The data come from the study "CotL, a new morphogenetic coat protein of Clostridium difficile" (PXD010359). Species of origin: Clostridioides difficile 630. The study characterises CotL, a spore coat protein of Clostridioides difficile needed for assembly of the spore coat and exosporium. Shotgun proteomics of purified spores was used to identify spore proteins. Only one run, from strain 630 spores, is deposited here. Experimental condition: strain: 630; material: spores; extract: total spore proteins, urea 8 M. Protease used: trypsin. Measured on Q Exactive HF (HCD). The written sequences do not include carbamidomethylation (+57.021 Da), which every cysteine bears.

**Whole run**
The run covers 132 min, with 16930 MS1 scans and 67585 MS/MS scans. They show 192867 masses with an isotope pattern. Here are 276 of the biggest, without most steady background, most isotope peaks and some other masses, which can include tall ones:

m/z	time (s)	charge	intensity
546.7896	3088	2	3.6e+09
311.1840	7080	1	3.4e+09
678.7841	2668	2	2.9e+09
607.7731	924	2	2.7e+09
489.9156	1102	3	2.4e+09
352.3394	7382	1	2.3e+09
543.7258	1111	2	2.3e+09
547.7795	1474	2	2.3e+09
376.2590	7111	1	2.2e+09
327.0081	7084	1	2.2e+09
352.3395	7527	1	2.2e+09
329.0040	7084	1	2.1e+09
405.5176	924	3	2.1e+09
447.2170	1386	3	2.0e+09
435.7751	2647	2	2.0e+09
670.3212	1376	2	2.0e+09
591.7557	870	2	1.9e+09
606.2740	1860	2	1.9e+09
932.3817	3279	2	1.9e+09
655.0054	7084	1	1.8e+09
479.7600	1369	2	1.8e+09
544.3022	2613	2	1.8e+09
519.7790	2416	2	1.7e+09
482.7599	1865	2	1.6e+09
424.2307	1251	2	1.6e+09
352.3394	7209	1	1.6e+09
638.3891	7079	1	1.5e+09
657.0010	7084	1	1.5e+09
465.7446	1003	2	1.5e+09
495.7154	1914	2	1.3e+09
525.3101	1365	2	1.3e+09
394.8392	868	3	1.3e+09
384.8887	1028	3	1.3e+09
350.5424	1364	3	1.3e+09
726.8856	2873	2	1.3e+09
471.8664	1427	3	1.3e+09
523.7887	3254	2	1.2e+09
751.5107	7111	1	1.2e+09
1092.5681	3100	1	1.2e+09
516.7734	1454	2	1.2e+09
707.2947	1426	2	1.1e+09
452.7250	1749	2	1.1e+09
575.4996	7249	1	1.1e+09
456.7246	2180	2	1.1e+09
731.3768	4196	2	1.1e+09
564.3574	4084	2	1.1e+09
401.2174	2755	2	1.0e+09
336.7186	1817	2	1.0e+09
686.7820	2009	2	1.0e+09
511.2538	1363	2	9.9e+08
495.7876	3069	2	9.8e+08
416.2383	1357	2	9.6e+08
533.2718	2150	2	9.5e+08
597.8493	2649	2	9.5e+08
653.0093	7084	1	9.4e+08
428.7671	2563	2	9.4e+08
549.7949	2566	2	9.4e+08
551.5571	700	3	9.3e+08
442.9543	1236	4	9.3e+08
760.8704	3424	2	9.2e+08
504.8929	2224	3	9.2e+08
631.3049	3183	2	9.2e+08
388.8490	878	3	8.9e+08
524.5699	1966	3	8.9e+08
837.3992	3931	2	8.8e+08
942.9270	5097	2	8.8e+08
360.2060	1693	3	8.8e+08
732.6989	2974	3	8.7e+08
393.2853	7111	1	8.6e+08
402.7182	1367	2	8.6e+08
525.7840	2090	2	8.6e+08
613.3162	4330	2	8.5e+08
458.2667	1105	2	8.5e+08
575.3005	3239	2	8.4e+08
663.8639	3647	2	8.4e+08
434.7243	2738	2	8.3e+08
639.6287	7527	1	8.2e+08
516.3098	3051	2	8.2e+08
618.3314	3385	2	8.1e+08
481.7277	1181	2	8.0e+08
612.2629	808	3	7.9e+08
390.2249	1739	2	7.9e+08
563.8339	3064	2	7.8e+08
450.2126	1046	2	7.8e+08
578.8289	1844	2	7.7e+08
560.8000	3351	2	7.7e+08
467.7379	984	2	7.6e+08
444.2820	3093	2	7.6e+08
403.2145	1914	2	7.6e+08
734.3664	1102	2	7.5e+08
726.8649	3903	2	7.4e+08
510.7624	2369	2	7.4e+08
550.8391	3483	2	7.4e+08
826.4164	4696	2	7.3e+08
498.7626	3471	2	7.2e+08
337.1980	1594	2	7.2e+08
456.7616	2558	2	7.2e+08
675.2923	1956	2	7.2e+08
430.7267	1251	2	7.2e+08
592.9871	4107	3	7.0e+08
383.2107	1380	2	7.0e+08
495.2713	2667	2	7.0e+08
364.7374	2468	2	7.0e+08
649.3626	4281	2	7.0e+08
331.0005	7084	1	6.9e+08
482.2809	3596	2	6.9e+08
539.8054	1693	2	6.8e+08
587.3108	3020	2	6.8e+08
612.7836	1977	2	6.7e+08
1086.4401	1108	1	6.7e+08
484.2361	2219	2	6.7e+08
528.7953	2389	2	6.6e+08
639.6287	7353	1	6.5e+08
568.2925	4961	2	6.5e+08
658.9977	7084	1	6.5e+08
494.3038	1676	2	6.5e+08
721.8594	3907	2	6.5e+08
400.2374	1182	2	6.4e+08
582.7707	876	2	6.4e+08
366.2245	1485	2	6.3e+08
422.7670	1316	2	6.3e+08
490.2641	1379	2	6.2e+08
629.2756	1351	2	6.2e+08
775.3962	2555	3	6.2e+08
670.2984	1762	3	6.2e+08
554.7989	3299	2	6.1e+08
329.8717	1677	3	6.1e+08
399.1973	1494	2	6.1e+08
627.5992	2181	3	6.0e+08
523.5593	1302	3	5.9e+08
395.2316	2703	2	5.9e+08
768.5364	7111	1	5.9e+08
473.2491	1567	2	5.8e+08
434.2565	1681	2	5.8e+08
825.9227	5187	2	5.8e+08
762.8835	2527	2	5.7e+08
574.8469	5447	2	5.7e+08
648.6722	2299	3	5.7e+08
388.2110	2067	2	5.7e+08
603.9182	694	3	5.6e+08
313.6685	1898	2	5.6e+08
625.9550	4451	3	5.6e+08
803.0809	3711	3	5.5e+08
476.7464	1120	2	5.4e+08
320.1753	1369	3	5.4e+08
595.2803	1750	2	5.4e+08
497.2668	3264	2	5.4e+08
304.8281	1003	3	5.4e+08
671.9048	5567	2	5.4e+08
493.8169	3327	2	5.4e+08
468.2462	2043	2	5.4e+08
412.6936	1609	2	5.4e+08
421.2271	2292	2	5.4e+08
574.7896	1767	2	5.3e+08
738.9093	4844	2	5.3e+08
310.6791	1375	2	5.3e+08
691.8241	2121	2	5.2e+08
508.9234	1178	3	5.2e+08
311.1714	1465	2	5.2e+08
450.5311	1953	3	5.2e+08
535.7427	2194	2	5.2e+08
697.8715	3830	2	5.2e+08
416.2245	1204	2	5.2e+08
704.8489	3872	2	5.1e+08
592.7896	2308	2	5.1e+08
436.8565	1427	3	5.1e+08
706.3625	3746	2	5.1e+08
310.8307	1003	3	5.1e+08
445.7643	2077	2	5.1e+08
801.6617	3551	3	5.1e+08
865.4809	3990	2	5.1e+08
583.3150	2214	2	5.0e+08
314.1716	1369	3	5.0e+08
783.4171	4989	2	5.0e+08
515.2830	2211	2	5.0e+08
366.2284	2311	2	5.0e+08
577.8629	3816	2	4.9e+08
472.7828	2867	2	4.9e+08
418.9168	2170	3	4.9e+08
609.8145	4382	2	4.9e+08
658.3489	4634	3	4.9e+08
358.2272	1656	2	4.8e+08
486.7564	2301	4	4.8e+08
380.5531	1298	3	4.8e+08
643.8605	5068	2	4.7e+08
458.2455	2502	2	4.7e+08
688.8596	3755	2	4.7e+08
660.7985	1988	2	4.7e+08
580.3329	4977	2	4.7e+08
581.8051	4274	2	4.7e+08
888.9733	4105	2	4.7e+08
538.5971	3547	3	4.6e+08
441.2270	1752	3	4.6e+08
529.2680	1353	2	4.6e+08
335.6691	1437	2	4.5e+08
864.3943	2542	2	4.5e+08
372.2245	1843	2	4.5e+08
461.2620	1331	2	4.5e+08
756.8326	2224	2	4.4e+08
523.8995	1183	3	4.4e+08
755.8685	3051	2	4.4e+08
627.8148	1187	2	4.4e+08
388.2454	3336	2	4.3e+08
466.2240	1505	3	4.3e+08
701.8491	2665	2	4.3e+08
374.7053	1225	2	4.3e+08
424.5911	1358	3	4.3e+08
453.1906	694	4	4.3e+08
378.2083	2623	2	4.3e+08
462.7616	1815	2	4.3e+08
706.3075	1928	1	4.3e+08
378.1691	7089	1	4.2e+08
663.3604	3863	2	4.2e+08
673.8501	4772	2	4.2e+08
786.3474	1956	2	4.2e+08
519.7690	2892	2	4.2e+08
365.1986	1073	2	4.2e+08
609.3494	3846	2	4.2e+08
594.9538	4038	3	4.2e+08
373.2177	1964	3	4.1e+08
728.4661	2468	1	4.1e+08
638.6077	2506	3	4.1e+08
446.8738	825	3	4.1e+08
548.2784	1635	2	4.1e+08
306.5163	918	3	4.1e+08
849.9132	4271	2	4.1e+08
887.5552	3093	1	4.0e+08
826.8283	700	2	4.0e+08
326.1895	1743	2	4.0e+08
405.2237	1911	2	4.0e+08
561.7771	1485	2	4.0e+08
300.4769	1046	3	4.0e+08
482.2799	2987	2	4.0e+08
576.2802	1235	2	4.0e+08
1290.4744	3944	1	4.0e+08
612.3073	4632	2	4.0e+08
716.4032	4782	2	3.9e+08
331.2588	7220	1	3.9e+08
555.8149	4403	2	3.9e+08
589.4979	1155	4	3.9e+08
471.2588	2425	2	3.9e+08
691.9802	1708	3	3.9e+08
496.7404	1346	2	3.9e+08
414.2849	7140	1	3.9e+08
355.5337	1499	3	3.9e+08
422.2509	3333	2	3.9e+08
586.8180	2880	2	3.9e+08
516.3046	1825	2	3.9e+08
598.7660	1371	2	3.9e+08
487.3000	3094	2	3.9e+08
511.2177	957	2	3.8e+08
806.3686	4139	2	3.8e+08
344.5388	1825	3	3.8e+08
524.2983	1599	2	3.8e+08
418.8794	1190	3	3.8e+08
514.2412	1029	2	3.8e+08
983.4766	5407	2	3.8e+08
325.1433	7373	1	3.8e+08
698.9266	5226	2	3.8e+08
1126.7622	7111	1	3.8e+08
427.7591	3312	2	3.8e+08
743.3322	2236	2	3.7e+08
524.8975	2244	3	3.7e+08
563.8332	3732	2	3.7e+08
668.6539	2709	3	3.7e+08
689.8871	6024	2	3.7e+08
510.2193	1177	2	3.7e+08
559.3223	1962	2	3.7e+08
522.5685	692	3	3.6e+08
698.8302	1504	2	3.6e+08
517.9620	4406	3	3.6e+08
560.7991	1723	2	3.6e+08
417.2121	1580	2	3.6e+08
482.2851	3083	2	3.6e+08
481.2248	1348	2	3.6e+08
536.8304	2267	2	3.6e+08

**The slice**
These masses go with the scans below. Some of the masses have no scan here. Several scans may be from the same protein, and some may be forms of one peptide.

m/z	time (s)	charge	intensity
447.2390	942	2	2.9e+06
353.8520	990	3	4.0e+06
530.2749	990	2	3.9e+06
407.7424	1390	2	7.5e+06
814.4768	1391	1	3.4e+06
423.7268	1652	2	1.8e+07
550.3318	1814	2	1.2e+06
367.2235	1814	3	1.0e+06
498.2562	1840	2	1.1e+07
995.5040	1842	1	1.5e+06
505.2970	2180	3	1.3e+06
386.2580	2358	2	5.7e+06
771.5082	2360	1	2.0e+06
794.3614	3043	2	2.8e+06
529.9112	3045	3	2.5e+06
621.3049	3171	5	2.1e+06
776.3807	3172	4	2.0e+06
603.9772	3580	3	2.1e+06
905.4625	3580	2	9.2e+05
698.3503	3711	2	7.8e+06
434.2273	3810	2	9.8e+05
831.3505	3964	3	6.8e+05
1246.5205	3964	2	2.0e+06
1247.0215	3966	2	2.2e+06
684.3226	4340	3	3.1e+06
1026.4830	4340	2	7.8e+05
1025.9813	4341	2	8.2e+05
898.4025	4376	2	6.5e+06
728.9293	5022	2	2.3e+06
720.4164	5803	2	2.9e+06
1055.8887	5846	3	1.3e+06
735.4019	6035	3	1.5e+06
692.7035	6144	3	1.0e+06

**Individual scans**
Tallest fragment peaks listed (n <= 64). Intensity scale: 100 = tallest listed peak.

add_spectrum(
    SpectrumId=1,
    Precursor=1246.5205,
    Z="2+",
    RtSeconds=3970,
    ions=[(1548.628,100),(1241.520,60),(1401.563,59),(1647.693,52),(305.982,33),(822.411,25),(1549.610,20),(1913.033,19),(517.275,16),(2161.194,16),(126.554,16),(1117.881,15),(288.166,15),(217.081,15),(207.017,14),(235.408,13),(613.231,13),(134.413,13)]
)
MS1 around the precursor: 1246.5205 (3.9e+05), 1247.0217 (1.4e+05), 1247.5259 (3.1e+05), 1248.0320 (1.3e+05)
Candidate: SEVGEDEVVFCSGCDYAANVER, probability 0.90
Assigned peaks: 217.081 (b2+); 517.275 (y4+); 822.411 (y7+); 1241.520 (y11+); 1401.563 (y12+); 1548.628 (y13+); 1647.693 (y14+)

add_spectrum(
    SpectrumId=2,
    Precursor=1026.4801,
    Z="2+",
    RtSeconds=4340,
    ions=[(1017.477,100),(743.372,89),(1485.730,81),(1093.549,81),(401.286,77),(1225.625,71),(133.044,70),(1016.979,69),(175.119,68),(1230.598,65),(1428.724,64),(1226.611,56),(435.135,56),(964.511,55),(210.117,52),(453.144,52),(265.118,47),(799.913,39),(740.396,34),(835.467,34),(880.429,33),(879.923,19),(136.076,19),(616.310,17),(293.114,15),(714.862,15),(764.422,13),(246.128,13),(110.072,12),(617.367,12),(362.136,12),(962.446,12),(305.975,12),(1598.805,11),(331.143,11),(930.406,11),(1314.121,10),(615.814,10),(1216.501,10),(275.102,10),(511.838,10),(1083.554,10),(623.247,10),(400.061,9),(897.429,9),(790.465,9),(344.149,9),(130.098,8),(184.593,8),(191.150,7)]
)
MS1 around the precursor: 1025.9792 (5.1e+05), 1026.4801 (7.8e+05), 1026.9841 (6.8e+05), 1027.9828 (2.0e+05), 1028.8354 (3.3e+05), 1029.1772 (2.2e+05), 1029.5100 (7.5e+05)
Candidate: EYCLGPTHEEAFTDIIR with an M+1 precursor, probability 0.99
Assigned peaks: 110.072 (imm H); 133.044 (imm C(cam)); 136.076 (imm Y); 175.119 (y1+); 265.118 (a2+); 275.102 (b2-H2O+); 293.114 (b2+); 331.143 (internal-CLG); 401.286 (y3+); 435.135 (b3-H2O+); 453.144 (b3+); 615.814 (y10++); 616.310 (y10++ isotope); 617.367 (y5+); 623.247 (b5+); 714.862 (y12++); 743.372 (y13++); 764.422 (y6+); 799.913 (y14++); 835.467 (y7+); 879.923 (y15++); 880.429 (y15++ isotope); 964.511 (y8+); 1016.979 (p-H2O++); 1017.477 (p-NH3++); 1093.549 (y9+); 1216.501 (b10+); 1230.598 (y10+); 1428.724 (y12+); 1485.730 (y13+); 1598.805 (y14+)

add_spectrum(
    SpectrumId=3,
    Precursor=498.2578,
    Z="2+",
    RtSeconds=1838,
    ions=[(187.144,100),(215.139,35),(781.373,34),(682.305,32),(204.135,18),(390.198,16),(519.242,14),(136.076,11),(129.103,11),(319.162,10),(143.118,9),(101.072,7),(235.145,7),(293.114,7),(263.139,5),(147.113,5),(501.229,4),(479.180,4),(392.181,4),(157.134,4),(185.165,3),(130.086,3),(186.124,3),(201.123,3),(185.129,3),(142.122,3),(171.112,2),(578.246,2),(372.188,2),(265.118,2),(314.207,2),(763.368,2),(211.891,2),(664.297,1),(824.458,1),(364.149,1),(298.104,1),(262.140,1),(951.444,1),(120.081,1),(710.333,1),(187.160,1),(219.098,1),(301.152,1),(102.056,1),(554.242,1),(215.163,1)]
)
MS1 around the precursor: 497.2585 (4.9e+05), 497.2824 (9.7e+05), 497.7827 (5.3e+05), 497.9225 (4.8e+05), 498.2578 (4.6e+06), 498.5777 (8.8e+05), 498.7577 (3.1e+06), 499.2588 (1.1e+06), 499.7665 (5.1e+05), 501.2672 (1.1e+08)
Candidate: TLVYEADGK, probability 0.99
Assigned peaks: 102.056 (imm E); 129.103 (y1-H2O+); 130.086 (y1-NH3+); 136.076 (imm Y); 147.113 (y1+); 186.124 (y2-H2O+); 187.144 (a2+); 204.135 (y2+); 215.139 (b2+); 235.145 (internal-VY-CO); 263.139 (internal-VY); 265.118 (internal-YE-CO); 293.114 (internal-YE); 301.152 (y3-H2O+); 314.207 (b3+); 319.162 (y3+); 364.149 (internal-YEA); 372.188 (y4-H2O+); 390.198 (y4+); 392.181 (internal-VYE); 479.180 (internal-YEAD); 501.229 (y5-H2O+); 519.242 (y5+); 664.297 (y6-H2O+); 682.305 (y6+); 763.368 (y7-H2O+); 781.373 (y7+)

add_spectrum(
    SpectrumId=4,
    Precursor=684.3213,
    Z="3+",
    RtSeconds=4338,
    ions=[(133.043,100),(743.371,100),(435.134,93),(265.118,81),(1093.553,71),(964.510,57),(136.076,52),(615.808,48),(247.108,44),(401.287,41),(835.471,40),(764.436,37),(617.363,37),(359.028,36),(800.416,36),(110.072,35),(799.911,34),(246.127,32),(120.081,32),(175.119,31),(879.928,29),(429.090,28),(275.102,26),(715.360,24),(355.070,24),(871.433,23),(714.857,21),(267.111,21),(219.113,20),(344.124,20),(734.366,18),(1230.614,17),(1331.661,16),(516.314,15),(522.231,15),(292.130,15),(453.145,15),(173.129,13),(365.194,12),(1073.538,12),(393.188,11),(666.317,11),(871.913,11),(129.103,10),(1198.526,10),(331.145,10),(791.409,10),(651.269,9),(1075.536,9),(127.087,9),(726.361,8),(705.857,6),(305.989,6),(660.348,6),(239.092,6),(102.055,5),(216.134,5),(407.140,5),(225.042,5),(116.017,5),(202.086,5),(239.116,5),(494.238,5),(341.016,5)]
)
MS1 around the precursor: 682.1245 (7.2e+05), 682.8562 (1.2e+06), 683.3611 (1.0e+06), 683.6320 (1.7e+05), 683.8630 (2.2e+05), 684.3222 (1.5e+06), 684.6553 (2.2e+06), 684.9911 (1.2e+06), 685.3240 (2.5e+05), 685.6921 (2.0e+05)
Candidate: EYCLGPTHEEAFTDIIR, probability 0.99
Assigned peaks: 102.055 (a1+); 110.072 (imm H); 120.081 (imm F); 133.043 (imm C(cam)); 136.076 (imm Y); 175.119 (y1+); 219.113 (internal-AF); 239.116 (internal-TH); 265.118 (a2+); 267.111 (internal-HE); 275.102 (b2-H2O+); 331.145 (internal-CLG); 393.188 (internal-GPTH); 401.287 (y3+); 435.134 (b3-H2O+); 453.145 (b3+); 516.314 (y4+); 615.808 (y10++); 617.363 (y5+); 705.857 (y12-H2O++); 714.857 (y12++); 715.360 (y12++ isotope); 734.366 (y13-H2O++); 743.371 (y13++); 764.436 (y6+); 799.911 (y14++); 800.416 (y14++ isotope); 835.471 (y7+); 879.928 (y15++); 964.510 (y8+); 1075.536 (y9-H2O+); 1093.553 (y9+); 1230.614 (y10+); 1331.661 (y11+)

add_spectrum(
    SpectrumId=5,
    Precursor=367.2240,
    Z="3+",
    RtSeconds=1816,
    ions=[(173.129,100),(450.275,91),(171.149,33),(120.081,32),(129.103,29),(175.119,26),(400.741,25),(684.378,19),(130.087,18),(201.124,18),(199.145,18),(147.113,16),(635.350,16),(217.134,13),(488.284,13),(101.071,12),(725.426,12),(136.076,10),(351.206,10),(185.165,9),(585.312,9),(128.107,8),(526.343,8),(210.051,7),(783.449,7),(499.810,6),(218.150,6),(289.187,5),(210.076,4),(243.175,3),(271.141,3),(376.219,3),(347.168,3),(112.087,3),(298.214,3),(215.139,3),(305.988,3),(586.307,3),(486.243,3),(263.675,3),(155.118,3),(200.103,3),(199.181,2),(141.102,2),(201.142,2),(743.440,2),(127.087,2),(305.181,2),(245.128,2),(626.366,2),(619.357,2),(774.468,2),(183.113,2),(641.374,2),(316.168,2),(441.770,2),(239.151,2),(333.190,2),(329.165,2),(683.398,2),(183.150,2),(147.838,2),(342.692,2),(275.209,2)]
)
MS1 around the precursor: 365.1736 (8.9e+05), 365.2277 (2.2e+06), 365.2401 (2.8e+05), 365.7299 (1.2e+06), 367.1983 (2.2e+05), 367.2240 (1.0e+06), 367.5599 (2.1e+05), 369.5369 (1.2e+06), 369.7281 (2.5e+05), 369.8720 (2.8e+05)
Candidate: TVVVVVRGDR, probability 0.98
Assigned peaks: 112.087 (imm R-NH3); 171.149 (internal-VV-CO); 173.129 (a2+); 175.119 (y1+); 183.113 (b2-H2O+); 199.145 (internal-VV); 201.124 (b2+); 298.214 (internal-VVV); 342.692 (y6-NH3++); 347.168 (y3+); 351.206 (y6++); 400.741 (y7++); 450.275 (y8++); 486.243 (y4-NH3+); 499.810 (y9++); 585.312 (y5-NH3+); 683.398 (y6-H2O+); 684.378 (y6-NH3+); 783.449 (y7-NH3+)

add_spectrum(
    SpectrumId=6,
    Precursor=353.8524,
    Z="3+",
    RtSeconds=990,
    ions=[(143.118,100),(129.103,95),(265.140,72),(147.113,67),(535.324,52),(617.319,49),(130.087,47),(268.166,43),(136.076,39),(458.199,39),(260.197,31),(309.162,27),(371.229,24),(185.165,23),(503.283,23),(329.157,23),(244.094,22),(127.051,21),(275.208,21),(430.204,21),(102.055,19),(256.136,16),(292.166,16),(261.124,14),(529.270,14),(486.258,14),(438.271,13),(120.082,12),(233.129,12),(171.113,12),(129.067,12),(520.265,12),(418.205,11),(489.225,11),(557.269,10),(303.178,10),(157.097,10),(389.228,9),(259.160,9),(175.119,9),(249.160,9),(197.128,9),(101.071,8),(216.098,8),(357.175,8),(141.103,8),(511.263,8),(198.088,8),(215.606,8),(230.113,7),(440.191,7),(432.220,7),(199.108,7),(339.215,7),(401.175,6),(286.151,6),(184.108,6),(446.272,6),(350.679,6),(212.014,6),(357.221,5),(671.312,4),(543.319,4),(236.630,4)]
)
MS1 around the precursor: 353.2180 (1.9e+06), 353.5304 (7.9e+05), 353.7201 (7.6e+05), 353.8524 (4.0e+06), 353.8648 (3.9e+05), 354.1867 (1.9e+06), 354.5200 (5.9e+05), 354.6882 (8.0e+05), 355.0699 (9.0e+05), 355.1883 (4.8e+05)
Candidate: GDREVNEIK, probability 0.99
Assigned peaks: 102.055 (imm E); 129.103 (y1-H2O+); 130.087 (y1-NH3+); 147.113 (y1+); 260.197 (y2+); 329.157 (b3+); 357.175 (internal-NEI); 371.229 (y3-H2O+); 401.175 (internal-DRE); 430.204 (a4+); 440.191 (b4-H2O+); 458.199 (b4+); 486.258 (y4-NH3+); 503.283 (y4+); 529.270 (a5+); 557.269 (b5+); 671.312 (b6+)

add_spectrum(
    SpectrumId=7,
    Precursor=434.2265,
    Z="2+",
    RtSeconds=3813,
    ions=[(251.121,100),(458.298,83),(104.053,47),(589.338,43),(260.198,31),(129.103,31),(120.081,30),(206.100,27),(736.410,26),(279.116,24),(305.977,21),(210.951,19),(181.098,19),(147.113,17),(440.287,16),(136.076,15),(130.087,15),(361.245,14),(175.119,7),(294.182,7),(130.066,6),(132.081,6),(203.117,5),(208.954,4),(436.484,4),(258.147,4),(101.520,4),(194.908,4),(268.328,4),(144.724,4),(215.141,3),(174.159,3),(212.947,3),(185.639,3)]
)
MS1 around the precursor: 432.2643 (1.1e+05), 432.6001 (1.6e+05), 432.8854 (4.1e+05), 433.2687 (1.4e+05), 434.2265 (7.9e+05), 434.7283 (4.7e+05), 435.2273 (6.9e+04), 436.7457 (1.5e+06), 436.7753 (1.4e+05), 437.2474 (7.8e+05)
Candidate: MFMPTLK, probability 0.99
Assigned peaks: 104.053 (imm M); 120.081 (imm F); 129.103 (y1-H2O+); 130.087 (y1-NH3+); 147.113 (y1+); 215.141 (internal-TL); 251.121 (a2+); 260.198 (y2+); 279.116 (b2+); 361.245 (y3+); 440.287 (y4-H2O+); 458.298 (y4+); 589.338 (y5+); 736.410 (y6+)

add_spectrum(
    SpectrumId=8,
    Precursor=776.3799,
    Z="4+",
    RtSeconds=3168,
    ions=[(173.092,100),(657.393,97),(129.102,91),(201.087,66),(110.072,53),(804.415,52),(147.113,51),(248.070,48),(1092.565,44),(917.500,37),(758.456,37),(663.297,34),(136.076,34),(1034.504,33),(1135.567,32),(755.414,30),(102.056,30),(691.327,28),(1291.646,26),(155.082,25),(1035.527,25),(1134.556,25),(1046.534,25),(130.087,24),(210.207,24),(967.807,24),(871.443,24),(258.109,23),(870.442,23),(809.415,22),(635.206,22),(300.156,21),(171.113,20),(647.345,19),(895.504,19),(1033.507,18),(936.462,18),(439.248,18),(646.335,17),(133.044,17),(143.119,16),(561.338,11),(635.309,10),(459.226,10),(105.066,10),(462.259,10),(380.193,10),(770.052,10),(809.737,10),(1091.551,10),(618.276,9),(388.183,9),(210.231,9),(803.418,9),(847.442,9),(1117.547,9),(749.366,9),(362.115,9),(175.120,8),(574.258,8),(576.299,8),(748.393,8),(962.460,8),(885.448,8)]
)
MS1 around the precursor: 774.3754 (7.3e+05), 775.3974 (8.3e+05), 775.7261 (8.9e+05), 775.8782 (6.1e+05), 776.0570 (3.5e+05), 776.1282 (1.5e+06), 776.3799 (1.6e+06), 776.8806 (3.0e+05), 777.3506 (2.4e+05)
Candidate: AESCNLASQKEEMKELEEVHTPGAATIK with an M+2 precursor, probability 0.60
Assigned peaks: 102.056 (imm E); 110.072 (imm H); 129.102 (y1-H2O+); 130.087 (y1-NH3+); 133.044 (imm C(cam)); 147.113 (y1+); 173.092 (a2+); 201.087 (b2+); 362.115 (internal-SCN); 439.248 (y9-H2O++); 657.393 (y7+); 809.415 (y22+++); 895.504 (y9+)

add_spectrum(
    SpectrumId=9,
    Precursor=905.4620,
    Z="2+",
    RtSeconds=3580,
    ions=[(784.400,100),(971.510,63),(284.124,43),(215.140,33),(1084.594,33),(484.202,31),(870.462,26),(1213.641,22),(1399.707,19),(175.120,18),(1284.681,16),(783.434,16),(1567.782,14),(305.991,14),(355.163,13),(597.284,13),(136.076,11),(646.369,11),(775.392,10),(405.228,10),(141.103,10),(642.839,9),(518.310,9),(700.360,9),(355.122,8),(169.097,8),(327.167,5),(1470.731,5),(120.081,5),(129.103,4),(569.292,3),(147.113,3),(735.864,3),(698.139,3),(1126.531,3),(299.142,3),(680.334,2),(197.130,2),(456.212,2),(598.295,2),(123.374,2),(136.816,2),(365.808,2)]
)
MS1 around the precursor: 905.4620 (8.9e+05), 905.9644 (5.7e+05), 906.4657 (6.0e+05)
Candidate: EIPADAEITSHQLMVR, probability 0.99
Assigned peaks: 141.103 (internal-PA-CO); 169.097 (internal-PA); 175.120 (y1+); 215.140 (a2+); 284.124 (internal-PAD); 355.163 (internal-PADA); 405.228 (y3+); 484.202 (internal-PADAE); 518.310 (y4+); 569.292 (a6+); 597.284 (b6+); 642.839 (y11++); 646.369 (y5+); 700.360 (y12++); 735.864 (y13++); 775.392 (y14-H2O++); 783.434 (y6+); 784.400 (y14++); 870.462 (y7+); 971.510 (y8+); 1084.594 (y9+); 1213.641 (y10+); 1284.681 (y11+); 1399.707 (y12+); 1470.731 (y13+); 1567.782 (y14+)

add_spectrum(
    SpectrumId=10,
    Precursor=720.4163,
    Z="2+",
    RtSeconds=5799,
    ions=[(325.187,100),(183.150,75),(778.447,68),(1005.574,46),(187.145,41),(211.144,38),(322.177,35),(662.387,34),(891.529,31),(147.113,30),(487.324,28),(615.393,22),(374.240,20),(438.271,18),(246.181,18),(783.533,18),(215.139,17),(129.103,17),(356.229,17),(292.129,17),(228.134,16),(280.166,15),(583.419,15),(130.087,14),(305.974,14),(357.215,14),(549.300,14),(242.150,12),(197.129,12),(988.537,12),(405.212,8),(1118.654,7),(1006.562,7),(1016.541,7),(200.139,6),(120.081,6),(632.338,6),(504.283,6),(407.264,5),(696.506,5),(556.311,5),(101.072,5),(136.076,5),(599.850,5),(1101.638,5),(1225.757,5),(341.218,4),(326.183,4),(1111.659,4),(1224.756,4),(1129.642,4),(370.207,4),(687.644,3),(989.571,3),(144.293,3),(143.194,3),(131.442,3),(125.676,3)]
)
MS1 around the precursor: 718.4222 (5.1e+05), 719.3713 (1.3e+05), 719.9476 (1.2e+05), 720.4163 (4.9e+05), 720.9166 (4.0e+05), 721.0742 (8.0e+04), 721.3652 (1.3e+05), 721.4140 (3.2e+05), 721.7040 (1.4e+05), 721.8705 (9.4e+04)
Candidate: [Gln->pyro-Glu]-QLPLNLYQIQVK, probability 0.99
Assigned peaks: 101.072 (imm Q); 129.103 (y1-H2O+); 130.087 (y1-NH3+); 136.076 (imm Y); 147.113 (y1+); 183.150 (internal-LP-CO); 197.129 (a2+); 200.139 (internal-LN-CO); 211.144 (internal-LP); 228.134 (internal-LN); 242.150 (internal-QI); 246.181 (y2+); 292.129 (internal-YQ); 322.177 (b3+); 325.187 (internal-PLN); 341.218 (internal-LNL); 356.229 (y3-H2O+); 357.215 (y3-NH3+); 370.207 (internal-QIQ); 374.240 (y3+); 405.212 (internal-LYQ); 438.271 (internal-LPLN); 487.324 (y4+); 504.283 (internal-LNLY); 549.300 (b5+); 599.850 (y10-NH3++); 662.387 (b6+); 778.447 (y6+); 891.529 (y7+); 1005.574 (y8+); 1101.638 (y9-NH3+); 1118.654 (y9+)

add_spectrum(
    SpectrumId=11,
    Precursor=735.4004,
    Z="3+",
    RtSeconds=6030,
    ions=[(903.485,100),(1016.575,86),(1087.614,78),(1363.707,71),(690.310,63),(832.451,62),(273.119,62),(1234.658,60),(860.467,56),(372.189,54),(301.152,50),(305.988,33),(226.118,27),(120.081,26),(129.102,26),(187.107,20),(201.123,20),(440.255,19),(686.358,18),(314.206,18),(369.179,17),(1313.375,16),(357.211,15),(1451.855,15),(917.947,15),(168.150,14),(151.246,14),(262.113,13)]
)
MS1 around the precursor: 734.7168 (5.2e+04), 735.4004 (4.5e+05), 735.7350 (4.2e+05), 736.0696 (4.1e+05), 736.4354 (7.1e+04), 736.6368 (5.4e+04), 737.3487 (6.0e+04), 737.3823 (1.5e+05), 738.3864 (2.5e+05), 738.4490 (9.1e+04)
Candidate: VSNAIGSVIEFALATDDVVRK, probability 0.99
Assigned peaks: 120.081 (imm F); 129.102 (y1-H2O+); 187.107 (b2+); 273.119 (internal-SNA); 301.152 (b3+); 357.211 (internal-IGSV); 372.189 (b4+); 832.451 (y7+); 860.467 (y16++); 903.485 (y8+); 1016.575 (y9+); 1087.614 (y10+); 1234.658 (y11+); 1363.707 (y12+)

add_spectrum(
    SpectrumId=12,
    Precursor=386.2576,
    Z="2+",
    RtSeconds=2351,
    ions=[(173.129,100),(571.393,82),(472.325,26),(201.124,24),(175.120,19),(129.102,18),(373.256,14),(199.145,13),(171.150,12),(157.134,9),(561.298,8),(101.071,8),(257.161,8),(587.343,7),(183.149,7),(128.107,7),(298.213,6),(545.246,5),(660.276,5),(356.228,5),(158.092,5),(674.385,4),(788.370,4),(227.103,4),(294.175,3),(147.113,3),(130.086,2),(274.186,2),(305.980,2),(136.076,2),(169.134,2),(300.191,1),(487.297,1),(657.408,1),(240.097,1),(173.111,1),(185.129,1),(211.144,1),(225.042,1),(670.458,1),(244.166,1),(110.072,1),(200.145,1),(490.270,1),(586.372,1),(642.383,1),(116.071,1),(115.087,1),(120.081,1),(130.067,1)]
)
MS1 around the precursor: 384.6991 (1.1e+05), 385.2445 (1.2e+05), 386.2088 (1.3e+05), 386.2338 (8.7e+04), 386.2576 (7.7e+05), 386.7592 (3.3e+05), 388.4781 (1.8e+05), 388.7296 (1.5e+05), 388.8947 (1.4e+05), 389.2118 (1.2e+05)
Candidate: TVVVVVR, probability 0.99
Assigned peaks: 158.092 (y1-NH3+); 171.150 (internal-VV-CO); 173.129 (a2+); 175.120 (y1+); 199.145 (internal-VV); 201.124 (b2+); 257.161 (y2-NH3+); 274.186 (y2+); 298.213 (internal-VVV); 300.191 (b3+); 356.228 (y3-NH3+); 373.256 (y3+); 472.325 (y4+); 571.393 (y5+); 670.458 (y6+)

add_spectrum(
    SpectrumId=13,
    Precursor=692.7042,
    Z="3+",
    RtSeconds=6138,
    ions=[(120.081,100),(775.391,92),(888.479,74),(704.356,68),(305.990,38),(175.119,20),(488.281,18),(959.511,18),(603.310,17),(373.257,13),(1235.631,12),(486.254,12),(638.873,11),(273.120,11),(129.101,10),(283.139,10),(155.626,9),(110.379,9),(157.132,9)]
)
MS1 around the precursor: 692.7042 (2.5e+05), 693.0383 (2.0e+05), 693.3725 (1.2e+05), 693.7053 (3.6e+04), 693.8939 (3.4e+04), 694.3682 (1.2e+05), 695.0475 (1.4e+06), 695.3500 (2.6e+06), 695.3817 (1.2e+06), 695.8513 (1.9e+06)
Against scan 11, the neutral mass is about 128.09 Da lighter. Shifted by that mass: scan 11's y7+ to 704.356 (y6+ here), y8+ to 775.391 (y7+ here), y9+ to 888.479 (y8+ here), y10+ to 959.511 (y9+ here), y12+ to 1235.631 (y11+ here).
Candidate: VSNAIGSVIEFALATDDVVR, probability 0.90
Assigned peaks: 120.081 (imm F); 175.119 (y1+); 273.120 (internal-SNA); 283.139 (b3-H2O+); 373.257 (y3+); 488.281 (y4+); 603.310 (y5+); 704.356 (y6+); 775.391 (y7+); 888.479 (y8+); 959.511 (y9+); 1235.631 (y11+)

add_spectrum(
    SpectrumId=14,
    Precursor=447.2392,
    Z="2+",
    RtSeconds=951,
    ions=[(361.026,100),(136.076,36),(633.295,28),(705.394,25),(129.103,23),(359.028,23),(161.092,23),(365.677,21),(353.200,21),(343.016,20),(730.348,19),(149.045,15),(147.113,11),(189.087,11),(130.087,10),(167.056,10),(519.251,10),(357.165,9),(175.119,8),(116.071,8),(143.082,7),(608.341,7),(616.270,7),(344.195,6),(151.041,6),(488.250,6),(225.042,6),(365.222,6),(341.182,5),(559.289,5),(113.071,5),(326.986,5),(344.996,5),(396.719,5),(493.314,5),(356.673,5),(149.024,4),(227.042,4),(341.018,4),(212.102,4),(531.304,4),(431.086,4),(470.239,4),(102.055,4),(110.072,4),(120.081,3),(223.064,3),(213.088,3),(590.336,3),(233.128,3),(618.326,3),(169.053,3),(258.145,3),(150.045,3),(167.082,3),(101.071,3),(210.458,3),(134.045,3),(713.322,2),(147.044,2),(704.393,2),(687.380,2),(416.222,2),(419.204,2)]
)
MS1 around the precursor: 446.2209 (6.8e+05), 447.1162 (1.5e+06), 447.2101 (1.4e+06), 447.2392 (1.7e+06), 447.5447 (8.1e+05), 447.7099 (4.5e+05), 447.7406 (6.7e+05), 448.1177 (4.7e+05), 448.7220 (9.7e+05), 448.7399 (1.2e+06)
Candidate: TSPDKFAK, probability 0.99
Assigned peaks: 120.081 (imm F); 129.103 (y1-H2O+); 130.087 (y1-NH3+); 147.113 (y1+); 161.092 (a2+); 189.087 (b2+); 258.145 (a3+); 341.182 (internal-PDK); 344.195 (y6-H2O++); 353.200 (y6++); 365.222 (y3+); 365.677 (b7-NH3++); 396.719 (y7++); 488.250 (internal-PDKF); 493.314 (y4+); 559.289 (internal-PDKFA); 590.336 (y5-H2O+); 608.341 (y5+); 687.380 (y6-H2O+); 705.394 (y6+); 730.348 (b7-NH3+)

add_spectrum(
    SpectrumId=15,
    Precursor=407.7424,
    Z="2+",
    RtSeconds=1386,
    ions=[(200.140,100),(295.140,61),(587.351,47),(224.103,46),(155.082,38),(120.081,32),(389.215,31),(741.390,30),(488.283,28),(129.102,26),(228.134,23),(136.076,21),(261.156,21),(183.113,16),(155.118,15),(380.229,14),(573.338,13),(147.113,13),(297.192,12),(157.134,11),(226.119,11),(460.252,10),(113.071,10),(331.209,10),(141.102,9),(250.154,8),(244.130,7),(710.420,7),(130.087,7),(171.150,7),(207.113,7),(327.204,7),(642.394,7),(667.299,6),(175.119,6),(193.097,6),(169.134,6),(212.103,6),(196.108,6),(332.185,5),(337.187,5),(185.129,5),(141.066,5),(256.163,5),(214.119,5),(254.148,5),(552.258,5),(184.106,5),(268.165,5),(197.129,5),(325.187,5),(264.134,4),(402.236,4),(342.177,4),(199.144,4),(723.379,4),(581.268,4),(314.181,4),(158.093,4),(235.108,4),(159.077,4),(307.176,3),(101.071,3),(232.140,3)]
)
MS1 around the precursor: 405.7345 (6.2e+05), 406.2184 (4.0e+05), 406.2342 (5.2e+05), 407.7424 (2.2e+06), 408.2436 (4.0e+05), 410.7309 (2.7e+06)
Candidate: NIVVGANK, probability 0.95
Assigned peaks: 129.102 (y1-H2O+); 130.087 (y1-NH3+); 147.113 (y1+); 200.140 (a2+); 228.134 (b2+); 244.130 (y2-NH3+); 256.163 (internal-VVG); 261.156 (y2+); 314.181 (y3-H2O+); 327.204 (b3+); 342.177 (internal-VGAN); 389.215 (y4+); 488.283 (y5+); 587.351 (y6+)

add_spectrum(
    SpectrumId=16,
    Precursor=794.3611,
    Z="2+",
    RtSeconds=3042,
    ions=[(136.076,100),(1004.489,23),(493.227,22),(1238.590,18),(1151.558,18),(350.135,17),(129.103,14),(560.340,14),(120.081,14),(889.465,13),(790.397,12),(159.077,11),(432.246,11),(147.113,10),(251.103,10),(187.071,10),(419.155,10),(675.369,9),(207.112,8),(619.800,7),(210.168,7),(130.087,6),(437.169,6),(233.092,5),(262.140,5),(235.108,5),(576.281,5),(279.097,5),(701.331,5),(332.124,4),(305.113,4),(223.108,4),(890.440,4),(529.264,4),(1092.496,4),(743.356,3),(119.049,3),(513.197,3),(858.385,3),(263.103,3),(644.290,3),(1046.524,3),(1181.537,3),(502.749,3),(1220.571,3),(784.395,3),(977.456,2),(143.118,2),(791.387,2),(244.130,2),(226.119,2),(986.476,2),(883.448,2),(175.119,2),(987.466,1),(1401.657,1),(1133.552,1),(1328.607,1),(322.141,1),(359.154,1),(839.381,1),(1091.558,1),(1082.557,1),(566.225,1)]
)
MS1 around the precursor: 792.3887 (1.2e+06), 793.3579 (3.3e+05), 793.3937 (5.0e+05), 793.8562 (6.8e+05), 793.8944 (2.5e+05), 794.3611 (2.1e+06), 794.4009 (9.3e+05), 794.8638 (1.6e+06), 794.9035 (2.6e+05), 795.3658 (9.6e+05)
Candidate: DAYSFDVDDKGLDK, probability 0.99
Assigned peaks: 120.081 (imm F); 129.103 (y1-H2O+); 130.087 (y1-NH3+); 136.076 (imm Y); 147.113 (y1+); 159.077 (a2+); 187.071 (b2+); 207.112 (internal-AY-CO); 223.108 (internal-YS-CO); 233.092 (internal-YS-H2O); 235.108 (internal-AY); 244.130 (y2-H2O+); 251.103 (internal-YS); 262.140 (y2+); 263.103 (internal-FD); 322.141 (a3+); 332.124 (b3-H2O+); 350.135 (b3+); 359.154 (internal-DDK); 419.155 (b4-H2O+); 432.246 (y4+); 437.169 (b4+); 502.749 (y9++); 513.197 (internal-YSFD); 560.340 (y5+); 566.225 (b5-H2O+); 576.281 (y10++); 619.800 (y11++); 675.369 (y6+); 701.331 (y12++); 790.397 (y7+); 889.465 (y8+); 986.476 (y9-H2O+); 987.466 (y9-NH3+); 1004.489 (y9+); 1133.552 (y10-H2O+); 1151.558 (y10+); 1220.571 (y11-H2O+); 1238.590 (y11+); 1401.657 (y12+)

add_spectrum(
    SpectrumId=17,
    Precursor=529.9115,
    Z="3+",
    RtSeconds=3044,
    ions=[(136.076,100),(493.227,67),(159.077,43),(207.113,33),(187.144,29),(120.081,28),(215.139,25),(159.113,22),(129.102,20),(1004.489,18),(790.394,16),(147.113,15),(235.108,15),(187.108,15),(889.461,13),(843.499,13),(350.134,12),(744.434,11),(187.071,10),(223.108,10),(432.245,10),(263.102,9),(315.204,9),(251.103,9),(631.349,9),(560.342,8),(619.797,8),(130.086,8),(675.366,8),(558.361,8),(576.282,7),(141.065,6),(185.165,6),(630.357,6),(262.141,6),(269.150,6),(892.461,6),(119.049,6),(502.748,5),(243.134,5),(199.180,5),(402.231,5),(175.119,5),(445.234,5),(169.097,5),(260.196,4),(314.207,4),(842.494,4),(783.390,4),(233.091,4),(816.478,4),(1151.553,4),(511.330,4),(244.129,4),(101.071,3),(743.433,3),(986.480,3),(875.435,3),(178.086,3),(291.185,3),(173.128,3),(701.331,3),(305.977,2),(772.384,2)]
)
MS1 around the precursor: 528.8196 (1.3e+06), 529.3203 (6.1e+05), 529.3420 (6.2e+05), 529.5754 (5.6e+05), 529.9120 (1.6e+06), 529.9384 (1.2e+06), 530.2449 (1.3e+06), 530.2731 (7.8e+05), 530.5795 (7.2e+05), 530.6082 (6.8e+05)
Same neutral mass as scan 16, in a different charge state and at about the same time. Recurring here: that scan's y7+, y8+, y9+, y9++, y10+, y10++, y11++ and y12++.
Candidate: DAYSFDVDDKGLDK, probability 0.99
Assigned peaks: 120.081 (imm F); 129.102 (y1-H2O+); 130.086 (y1-NH3+); 136.076 (imm Y); 147.113 (y1+); 159.077 (a2+); 187.071 (b2+); 207.113 (internal-AY-CO); 223.108 (internal-YS-CO); 233.091 (internal-YS-H2O); 235.108 (internal-AY); 244.129 (y2-H2O+); 251.103 (internal-YS); 262.141 (y2+); 263.102 (internal-FD); 350.134 (b3+); 432.245 (y4+); 445.234 (y8++); 502.748 (y9++); 560.342 (y5+); 576.282 (y10++); 619.797 (y11++); 675.366 (y6+); 701.331 (y12++); 772.384 (y7-H2O+); 790.394 (y7+); 889.461 (y8+); 986.480 (y9-H2O+); 1004.489 (y9+); 1151.553 (y10+)

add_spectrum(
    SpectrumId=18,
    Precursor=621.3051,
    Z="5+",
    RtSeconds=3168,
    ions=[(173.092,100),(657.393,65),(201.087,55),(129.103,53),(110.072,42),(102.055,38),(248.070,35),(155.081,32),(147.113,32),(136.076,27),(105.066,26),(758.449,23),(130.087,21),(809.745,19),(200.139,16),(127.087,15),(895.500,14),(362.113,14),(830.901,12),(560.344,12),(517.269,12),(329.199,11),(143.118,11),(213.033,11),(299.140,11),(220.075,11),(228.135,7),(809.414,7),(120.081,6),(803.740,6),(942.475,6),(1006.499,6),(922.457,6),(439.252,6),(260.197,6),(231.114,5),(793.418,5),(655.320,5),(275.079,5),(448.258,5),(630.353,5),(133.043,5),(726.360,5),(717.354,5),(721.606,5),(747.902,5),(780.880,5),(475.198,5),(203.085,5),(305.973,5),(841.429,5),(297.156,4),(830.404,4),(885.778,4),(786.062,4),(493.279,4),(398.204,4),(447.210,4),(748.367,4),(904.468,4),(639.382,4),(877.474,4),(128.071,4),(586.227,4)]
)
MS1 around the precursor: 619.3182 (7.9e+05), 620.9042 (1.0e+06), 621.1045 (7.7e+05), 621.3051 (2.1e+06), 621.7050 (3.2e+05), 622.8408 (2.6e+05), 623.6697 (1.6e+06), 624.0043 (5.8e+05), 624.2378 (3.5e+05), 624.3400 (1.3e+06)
Candidate: AESCNLASQKEEMKELEEVHTPGAATIK with an M+2 precursor, probability 0.85
Assigned peaks: 102.055 (imm E); 110.072 (imm H); 127.087 (internal-PG-CO); 129.103 (y1-H2O+); 130.087 (y1-NH3+); 133.043 (imm C(cam)); 147.113 (y1+); 155.081 (internal-PG); 173.092 (a2+); 200.139 (internal-NL-CO); 201.087 (b2+); 220.075 (internal-SC-CO); 228.135 (internal-NL); 248.070 (internal-SC); 260.197 (y2+); 275.079 (internal-CN); 297.156 (internal-PGAA); 329.199 (y7++); 362.113 (internal-SCN); 398.204 (internal-PGAAT); 439.252 (y9-H2O++); 448.258 (y9++); 475.198 (internal-SCNL); 560.344 (y6+); 639.382 (y7-H2O+); 657.393 (y7+); 747.902 (y14++); 758.449 (y8+); 809.414 (y22+++); 809.745 (y22+++ isotope); 877.474 (y16++); 895.500 (y9+); 1006.499 (y18++)

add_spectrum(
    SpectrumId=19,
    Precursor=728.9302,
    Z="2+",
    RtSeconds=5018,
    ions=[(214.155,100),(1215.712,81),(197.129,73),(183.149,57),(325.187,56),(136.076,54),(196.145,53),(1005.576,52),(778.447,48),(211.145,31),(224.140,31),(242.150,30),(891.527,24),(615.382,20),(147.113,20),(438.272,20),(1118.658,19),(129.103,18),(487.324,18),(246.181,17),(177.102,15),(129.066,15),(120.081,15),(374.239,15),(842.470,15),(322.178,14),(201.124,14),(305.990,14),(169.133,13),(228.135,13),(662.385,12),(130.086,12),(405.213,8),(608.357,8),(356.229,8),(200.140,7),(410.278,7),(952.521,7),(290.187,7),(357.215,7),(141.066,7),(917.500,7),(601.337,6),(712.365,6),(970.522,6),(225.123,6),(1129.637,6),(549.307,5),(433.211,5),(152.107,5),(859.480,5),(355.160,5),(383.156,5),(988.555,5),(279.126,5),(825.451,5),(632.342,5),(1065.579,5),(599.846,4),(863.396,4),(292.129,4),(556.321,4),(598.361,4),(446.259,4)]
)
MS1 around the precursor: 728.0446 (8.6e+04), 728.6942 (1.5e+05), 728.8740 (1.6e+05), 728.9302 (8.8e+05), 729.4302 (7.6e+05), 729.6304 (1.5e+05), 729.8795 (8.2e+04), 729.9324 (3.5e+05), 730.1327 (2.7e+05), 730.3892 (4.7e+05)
Against scan 10, the neutral mass is about 17.03 Da heavier. Recurring here: that scan's y1+, y2+, y3+, y4+, y6+, y7+, y8+ and y9+.
Candidate: QLPLNLYQIQVK, probability 0.99
Assigned peaks: 129.103 (y1-H2O+); 130.086 (y1-NH3+); 136.076 (imm Y); 147.113 (y1+); 183.149 (internal-LP-CO); 200.140 (internal-LN-CO); 211.145 (internal-LP); 214.155 (a2+); 224.140 (b2-H2O+); 225.123 (b2-NH3+); 228.135 (internal-LN); 242.150 (b2+); 246.181 (y2+); 292.129 (internal-YQ); 322.178 (b3-NH3+); 325.187 (internal-PLN); 356.229 (y3-H2O+); 357.215 (y3-NH3+); 374.239 (y3+); 405.213 (internal-LYQ); 438.272 (internal-LPLN); 487.324 (y4+); 549.307 (b5-NH3+); 598.361 (y5-NH3+); 599.846 (y10-NH3++); 601.337 (internal-PLNLY); 608.357 (y10++); 615.382 (y5+); 662.385 (b6-NH3+); 778.447 (y6+); 825.451 (b7-NH3+); 842.470 (b7+); 891.527 (y7+); 952.521 (b8-H2O+); 988.555 (y8-NH3+); 1005.576 (y8+); 1118.658 (y9+); 1215.712 (y10+)

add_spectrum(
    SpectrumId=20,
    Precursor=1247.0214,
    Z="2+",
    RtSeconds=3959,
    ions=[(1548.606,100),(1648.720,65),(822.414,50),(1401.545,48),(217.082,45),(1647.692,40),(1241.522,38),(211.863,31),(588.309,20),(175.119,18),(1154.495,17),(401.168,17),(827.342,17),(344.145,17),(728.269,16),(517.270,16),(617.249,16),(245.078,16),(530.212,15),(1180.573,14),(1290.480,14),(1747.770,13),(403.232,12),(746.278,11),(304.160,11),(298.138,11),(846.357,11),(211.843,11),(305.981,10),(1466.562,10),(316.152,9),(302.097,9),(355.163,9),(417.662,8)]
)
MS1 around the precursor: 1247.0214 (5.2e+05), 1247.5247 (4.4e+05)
Candidate: SEVGEDEVVFCSGCDYAANVER with an M+1 precursor, probability 0.99
Assigned peaks: 175.119 (y1+); 217.082 (b2+); 245.078 (internal-ED); 298.138 (b3-H2O+); 302.097 (internal-GED); 304.160 (y2+); 316.152 (b3+); 344.145 (internal-DEV); 355.163 (b4-H2O+); 401.168 (internal-VGED); 403.232 (y3+); 517.270 (y4+); 588.309 (y5+); 617.249 (b6+); 728.269 (b7-H2O+); 746.278 (b7+); 822.414 (y7+); 827.342 (b8-H2O+); 1154.495 (y10+); 1241.522 (y11+); 1401.545 (y12+); 1548.606 (y13+); 1647.692 (y14+)

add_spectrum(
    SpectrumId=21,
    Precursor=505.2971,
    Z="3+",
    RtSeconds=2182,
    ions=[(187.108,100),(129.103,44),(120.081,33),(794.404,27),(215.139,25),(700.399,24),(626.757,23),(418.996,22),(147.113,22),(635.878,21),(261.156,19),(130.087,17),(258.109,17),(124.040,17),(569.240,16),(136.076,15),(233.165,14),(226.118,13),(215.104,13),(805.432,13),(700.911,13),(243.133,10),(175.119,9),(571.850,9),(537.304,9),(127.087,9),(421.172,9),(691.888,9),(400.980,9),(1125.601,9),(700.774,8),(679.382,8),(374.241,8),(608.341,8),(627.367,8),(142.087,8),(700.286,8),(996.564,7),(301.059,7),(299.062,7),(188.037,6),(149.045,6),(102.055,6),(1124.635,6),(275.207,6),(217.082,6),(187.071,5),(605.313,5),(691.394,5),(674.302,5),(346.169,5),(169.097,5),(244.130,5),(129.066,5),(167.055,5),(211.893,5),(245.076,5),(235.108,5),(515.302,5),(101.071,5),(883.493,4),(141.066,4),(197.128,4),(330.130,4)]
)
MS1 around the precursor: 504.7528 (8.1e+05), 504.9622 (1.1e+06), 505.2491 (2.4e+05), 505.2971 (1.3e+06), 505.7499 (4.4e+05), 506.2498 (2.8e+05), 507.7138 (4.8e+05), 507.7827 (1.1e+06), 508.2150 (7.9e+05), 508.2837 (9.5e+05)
Candidate: IEQIIREELNKK with an M+1 precursor, probability 0.99
Assigned peaks: 101.071 (imm Q); 102.055 (imm E); 129.103 (y1-H2O+); 130.087 (y1-NH3+); 147.113 (y1+); 215.139 (a2+); 243.133 (b2+); 275.207 (y2+); 515.302 (y8++); 571.850 (y9++); 627.367 (y10-NH3++); 635.878 (y10++); 691.394 (y11-H2O++); 691.888 (y11-NH3++); 700.399 (y11++); 1124.635 (b9+)

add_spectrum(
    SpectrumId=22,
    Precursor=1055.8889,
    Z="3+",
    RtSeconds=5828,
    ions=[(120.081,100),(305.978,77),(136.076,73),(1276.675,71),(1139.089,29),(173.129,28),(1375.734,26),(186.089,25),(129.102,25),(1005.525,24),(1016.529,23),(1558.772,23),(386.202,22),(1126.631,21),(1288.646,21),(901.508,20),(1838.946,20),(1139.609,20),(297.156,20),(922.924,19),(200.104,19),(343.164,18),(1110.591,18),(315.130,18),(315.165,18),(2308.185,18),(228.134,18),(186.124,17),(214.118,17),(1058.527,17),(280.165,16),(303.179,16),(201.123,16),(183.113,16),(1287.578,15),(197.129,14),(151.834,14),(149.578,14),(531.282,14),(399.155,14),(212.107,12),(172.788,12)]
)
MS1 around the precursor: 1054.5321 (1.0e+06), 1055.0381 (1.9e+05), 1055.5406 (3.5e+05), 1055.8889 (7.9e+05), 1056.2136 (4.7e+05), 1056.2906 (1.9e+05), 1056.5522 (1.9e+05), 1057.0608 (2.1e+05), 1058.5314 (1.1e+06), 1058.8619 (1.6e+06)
Candidate: VTNAEVGFAGPIGIN[Deamidated]ADYVFIDKEIVEQR, probability 0.80; else VTNAEVGFAGPIGINADYVFIDKEIVEQR with an M+1 precursor, probability 0.05
Assigned peaks (first sequence): 120.081 (imm F); 136.076 (imm Y); 173.129 (a2+); 183.113 (b2-H2O+); 186.089 (internal-NA); 201.123 (b2+); 297.156 (b3-H2O+); 303.179 (y2+); 315.130 (internal-NAE); 315.165 (b3+); 386.202 (b4+); 531.282 (y4+); 901.508 (y7+); 1005.525 (y17++); 1016.529 (y8+); 1110.591 (y19++); 1139.089 (y20++); 1276.675 (y10+); 1375.734 (y11+)

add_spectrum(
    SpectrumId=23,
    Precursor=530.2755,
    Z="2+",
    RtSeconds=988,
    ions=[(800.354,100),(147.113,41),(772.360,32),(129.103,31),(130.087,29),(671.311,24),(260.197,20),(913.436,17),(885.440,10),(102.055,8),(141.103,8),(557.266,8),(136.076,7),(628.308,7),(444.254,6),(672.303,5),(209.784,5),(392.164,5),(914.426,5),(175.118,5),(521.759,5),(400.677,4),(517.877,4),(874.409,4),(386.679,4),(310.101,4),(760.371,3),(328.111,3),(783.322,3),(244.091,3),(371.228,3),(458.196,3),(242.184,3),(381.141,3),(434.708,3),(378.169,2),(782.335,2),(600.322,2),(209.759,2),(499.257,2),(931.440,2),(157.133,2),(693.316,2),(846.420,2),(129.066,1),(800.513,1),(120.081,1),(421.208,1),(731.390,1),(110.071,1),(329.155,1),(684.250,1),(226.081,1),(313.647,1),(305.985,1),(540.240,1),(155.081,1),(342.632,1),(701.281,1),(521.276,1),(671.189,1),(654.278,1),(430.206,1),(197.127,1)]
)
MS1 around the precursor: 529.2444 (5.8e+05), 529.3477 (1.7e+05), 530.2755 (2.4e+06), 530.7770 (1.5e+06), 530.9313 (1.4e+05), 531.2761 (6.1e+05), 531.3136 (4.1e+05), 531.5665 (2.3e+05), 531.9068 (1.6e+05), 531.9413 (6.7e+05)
Same neutral mass as scan 6, in a different charge state and at about the same time. Shared peaks include that scan's b3+, b4+, b5+, b6+, y1+ and y2+.
Candidate: GDREVNEIK, probability 0.99
Assigned peaks: 102.055 (imm E); 129.103 (y1-H2O+); 130.087 (y1-NH3+); 147.113 (y1+); 226.081 (internal-NE-H2O); 242.184 (y2-H2O+); 244.091 (internal-NE); 260.197 (y2+); 329.155 (b3+); 371.228 (y3-H2O+); 392.164 (b7-NH3++); 400.677 (b7++); 430.206 (a4+); 444.254 (y7++); 458.196 (b4+); 521.276 (p-H2O++); 521.759 (p-NH3++); 540.240 (b5-NH3+); 557.266 (b5+); 654.278 (b6-NH3+); 671.311 (b6+); 731.390 (y6+); 772.360 (a7+); 782.335 (b7-H2O+); 783.322 (b7-NH3+); 800.354 (b7+); 885.440 (a8+); 913.436 (b8+)

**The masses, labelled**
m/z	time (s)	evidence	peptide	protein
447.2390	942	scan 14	TSPDKFAK	proS1
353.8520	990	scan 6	GDREVNEIK	proS1
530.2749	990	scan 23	GDREVNEIK	proS1
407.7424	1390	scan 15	NIVVGANK	proS1
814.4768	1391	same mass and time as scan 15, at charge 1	NIVVGANK	proS1
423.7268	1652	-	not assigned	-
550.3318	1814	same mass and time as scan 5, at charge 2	TVVVVVRGDR	proS1
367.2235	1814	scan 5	TVVVVVRGDR	proS1
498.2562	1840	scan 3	TLVYEADGK	proS1
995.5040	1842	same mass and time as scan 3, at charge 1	TLVYEADGK	proS1
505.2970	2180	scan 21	IEQIIREELNKK with an M+1 precursor	proS1
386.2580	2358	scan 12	TVVVVVR	proS1
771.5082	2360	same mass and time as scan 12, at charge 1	TVVVVVR	proS1
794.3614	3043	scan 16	DAYSFDVDDKGLDK	proS1
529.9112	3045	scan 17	DAYSFDVDDKGLDK	proS1
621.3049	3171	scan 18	AESCNLASQKEEMKELEEVHTPGAATIK with an M+2 precursor	proS1
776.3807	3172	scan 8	AESCNLASQKEEMKELEEVHTPGAATIK with an M+2 precursor (uncertain)	proS1, if the peptide is right
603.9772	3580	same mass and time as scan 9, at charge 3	EIPADAEITSHQLMVR	proS1
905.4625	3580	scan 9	EIPADAEITSHQLMVR	proS1
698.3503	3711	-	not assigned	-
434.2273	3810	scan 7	MFMPTLK	proS1
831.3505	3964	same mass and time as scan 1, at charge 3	SEVGEDEVVFCSGCDYAANVER	proS1
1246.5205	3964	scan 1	SEVGEDEVVFCSGCDYAANVER	proS1
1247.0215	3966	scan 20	SEVGEDEVVFCSGCDYAANVER with an M+1 precursor	proS1
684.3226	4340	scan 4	EYCLGPTHEEAFTDIIR	proS1
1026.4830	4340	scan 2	EYCLGPTHEEAFTDIIR with an M+1 precursor	proS1
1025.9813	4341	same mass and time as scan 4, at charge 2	EYCLGPTHEEAFTDIIR	proS1
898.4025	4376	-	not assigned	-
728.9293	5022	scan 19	QLPLNLYQIQVK	proS1
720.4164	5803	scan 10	[Gln->pyro-Glu]-QLPLNLYQIQVK	proS1
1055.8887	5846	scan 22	VTNAEVGFAGPIGIN[Deamidated]ADYVFIDKEIVEQR (uncertain)	proS1
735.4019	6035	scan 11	VSNAIGSVIEFALATDDVVRK	proS1
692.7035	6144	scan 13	VSNAIGSVIEFALATDDVVR	proS1

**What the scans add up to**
- Scans 1, 2, 3, 4, 5, 6, 7, 9, 10, 11, 12, 13, 14, 15, 16, 17, 18, 19, 20, 21, 22 and 23: 17 peptides of Proline--tRNA ligase 1 (proS1, Q18CD2). These scans cover residues 6-28, 53-64, 103-119, 127-138, 159-172, 214-263 and 271-361 of its 571 residues. Scan 8 may belong here too.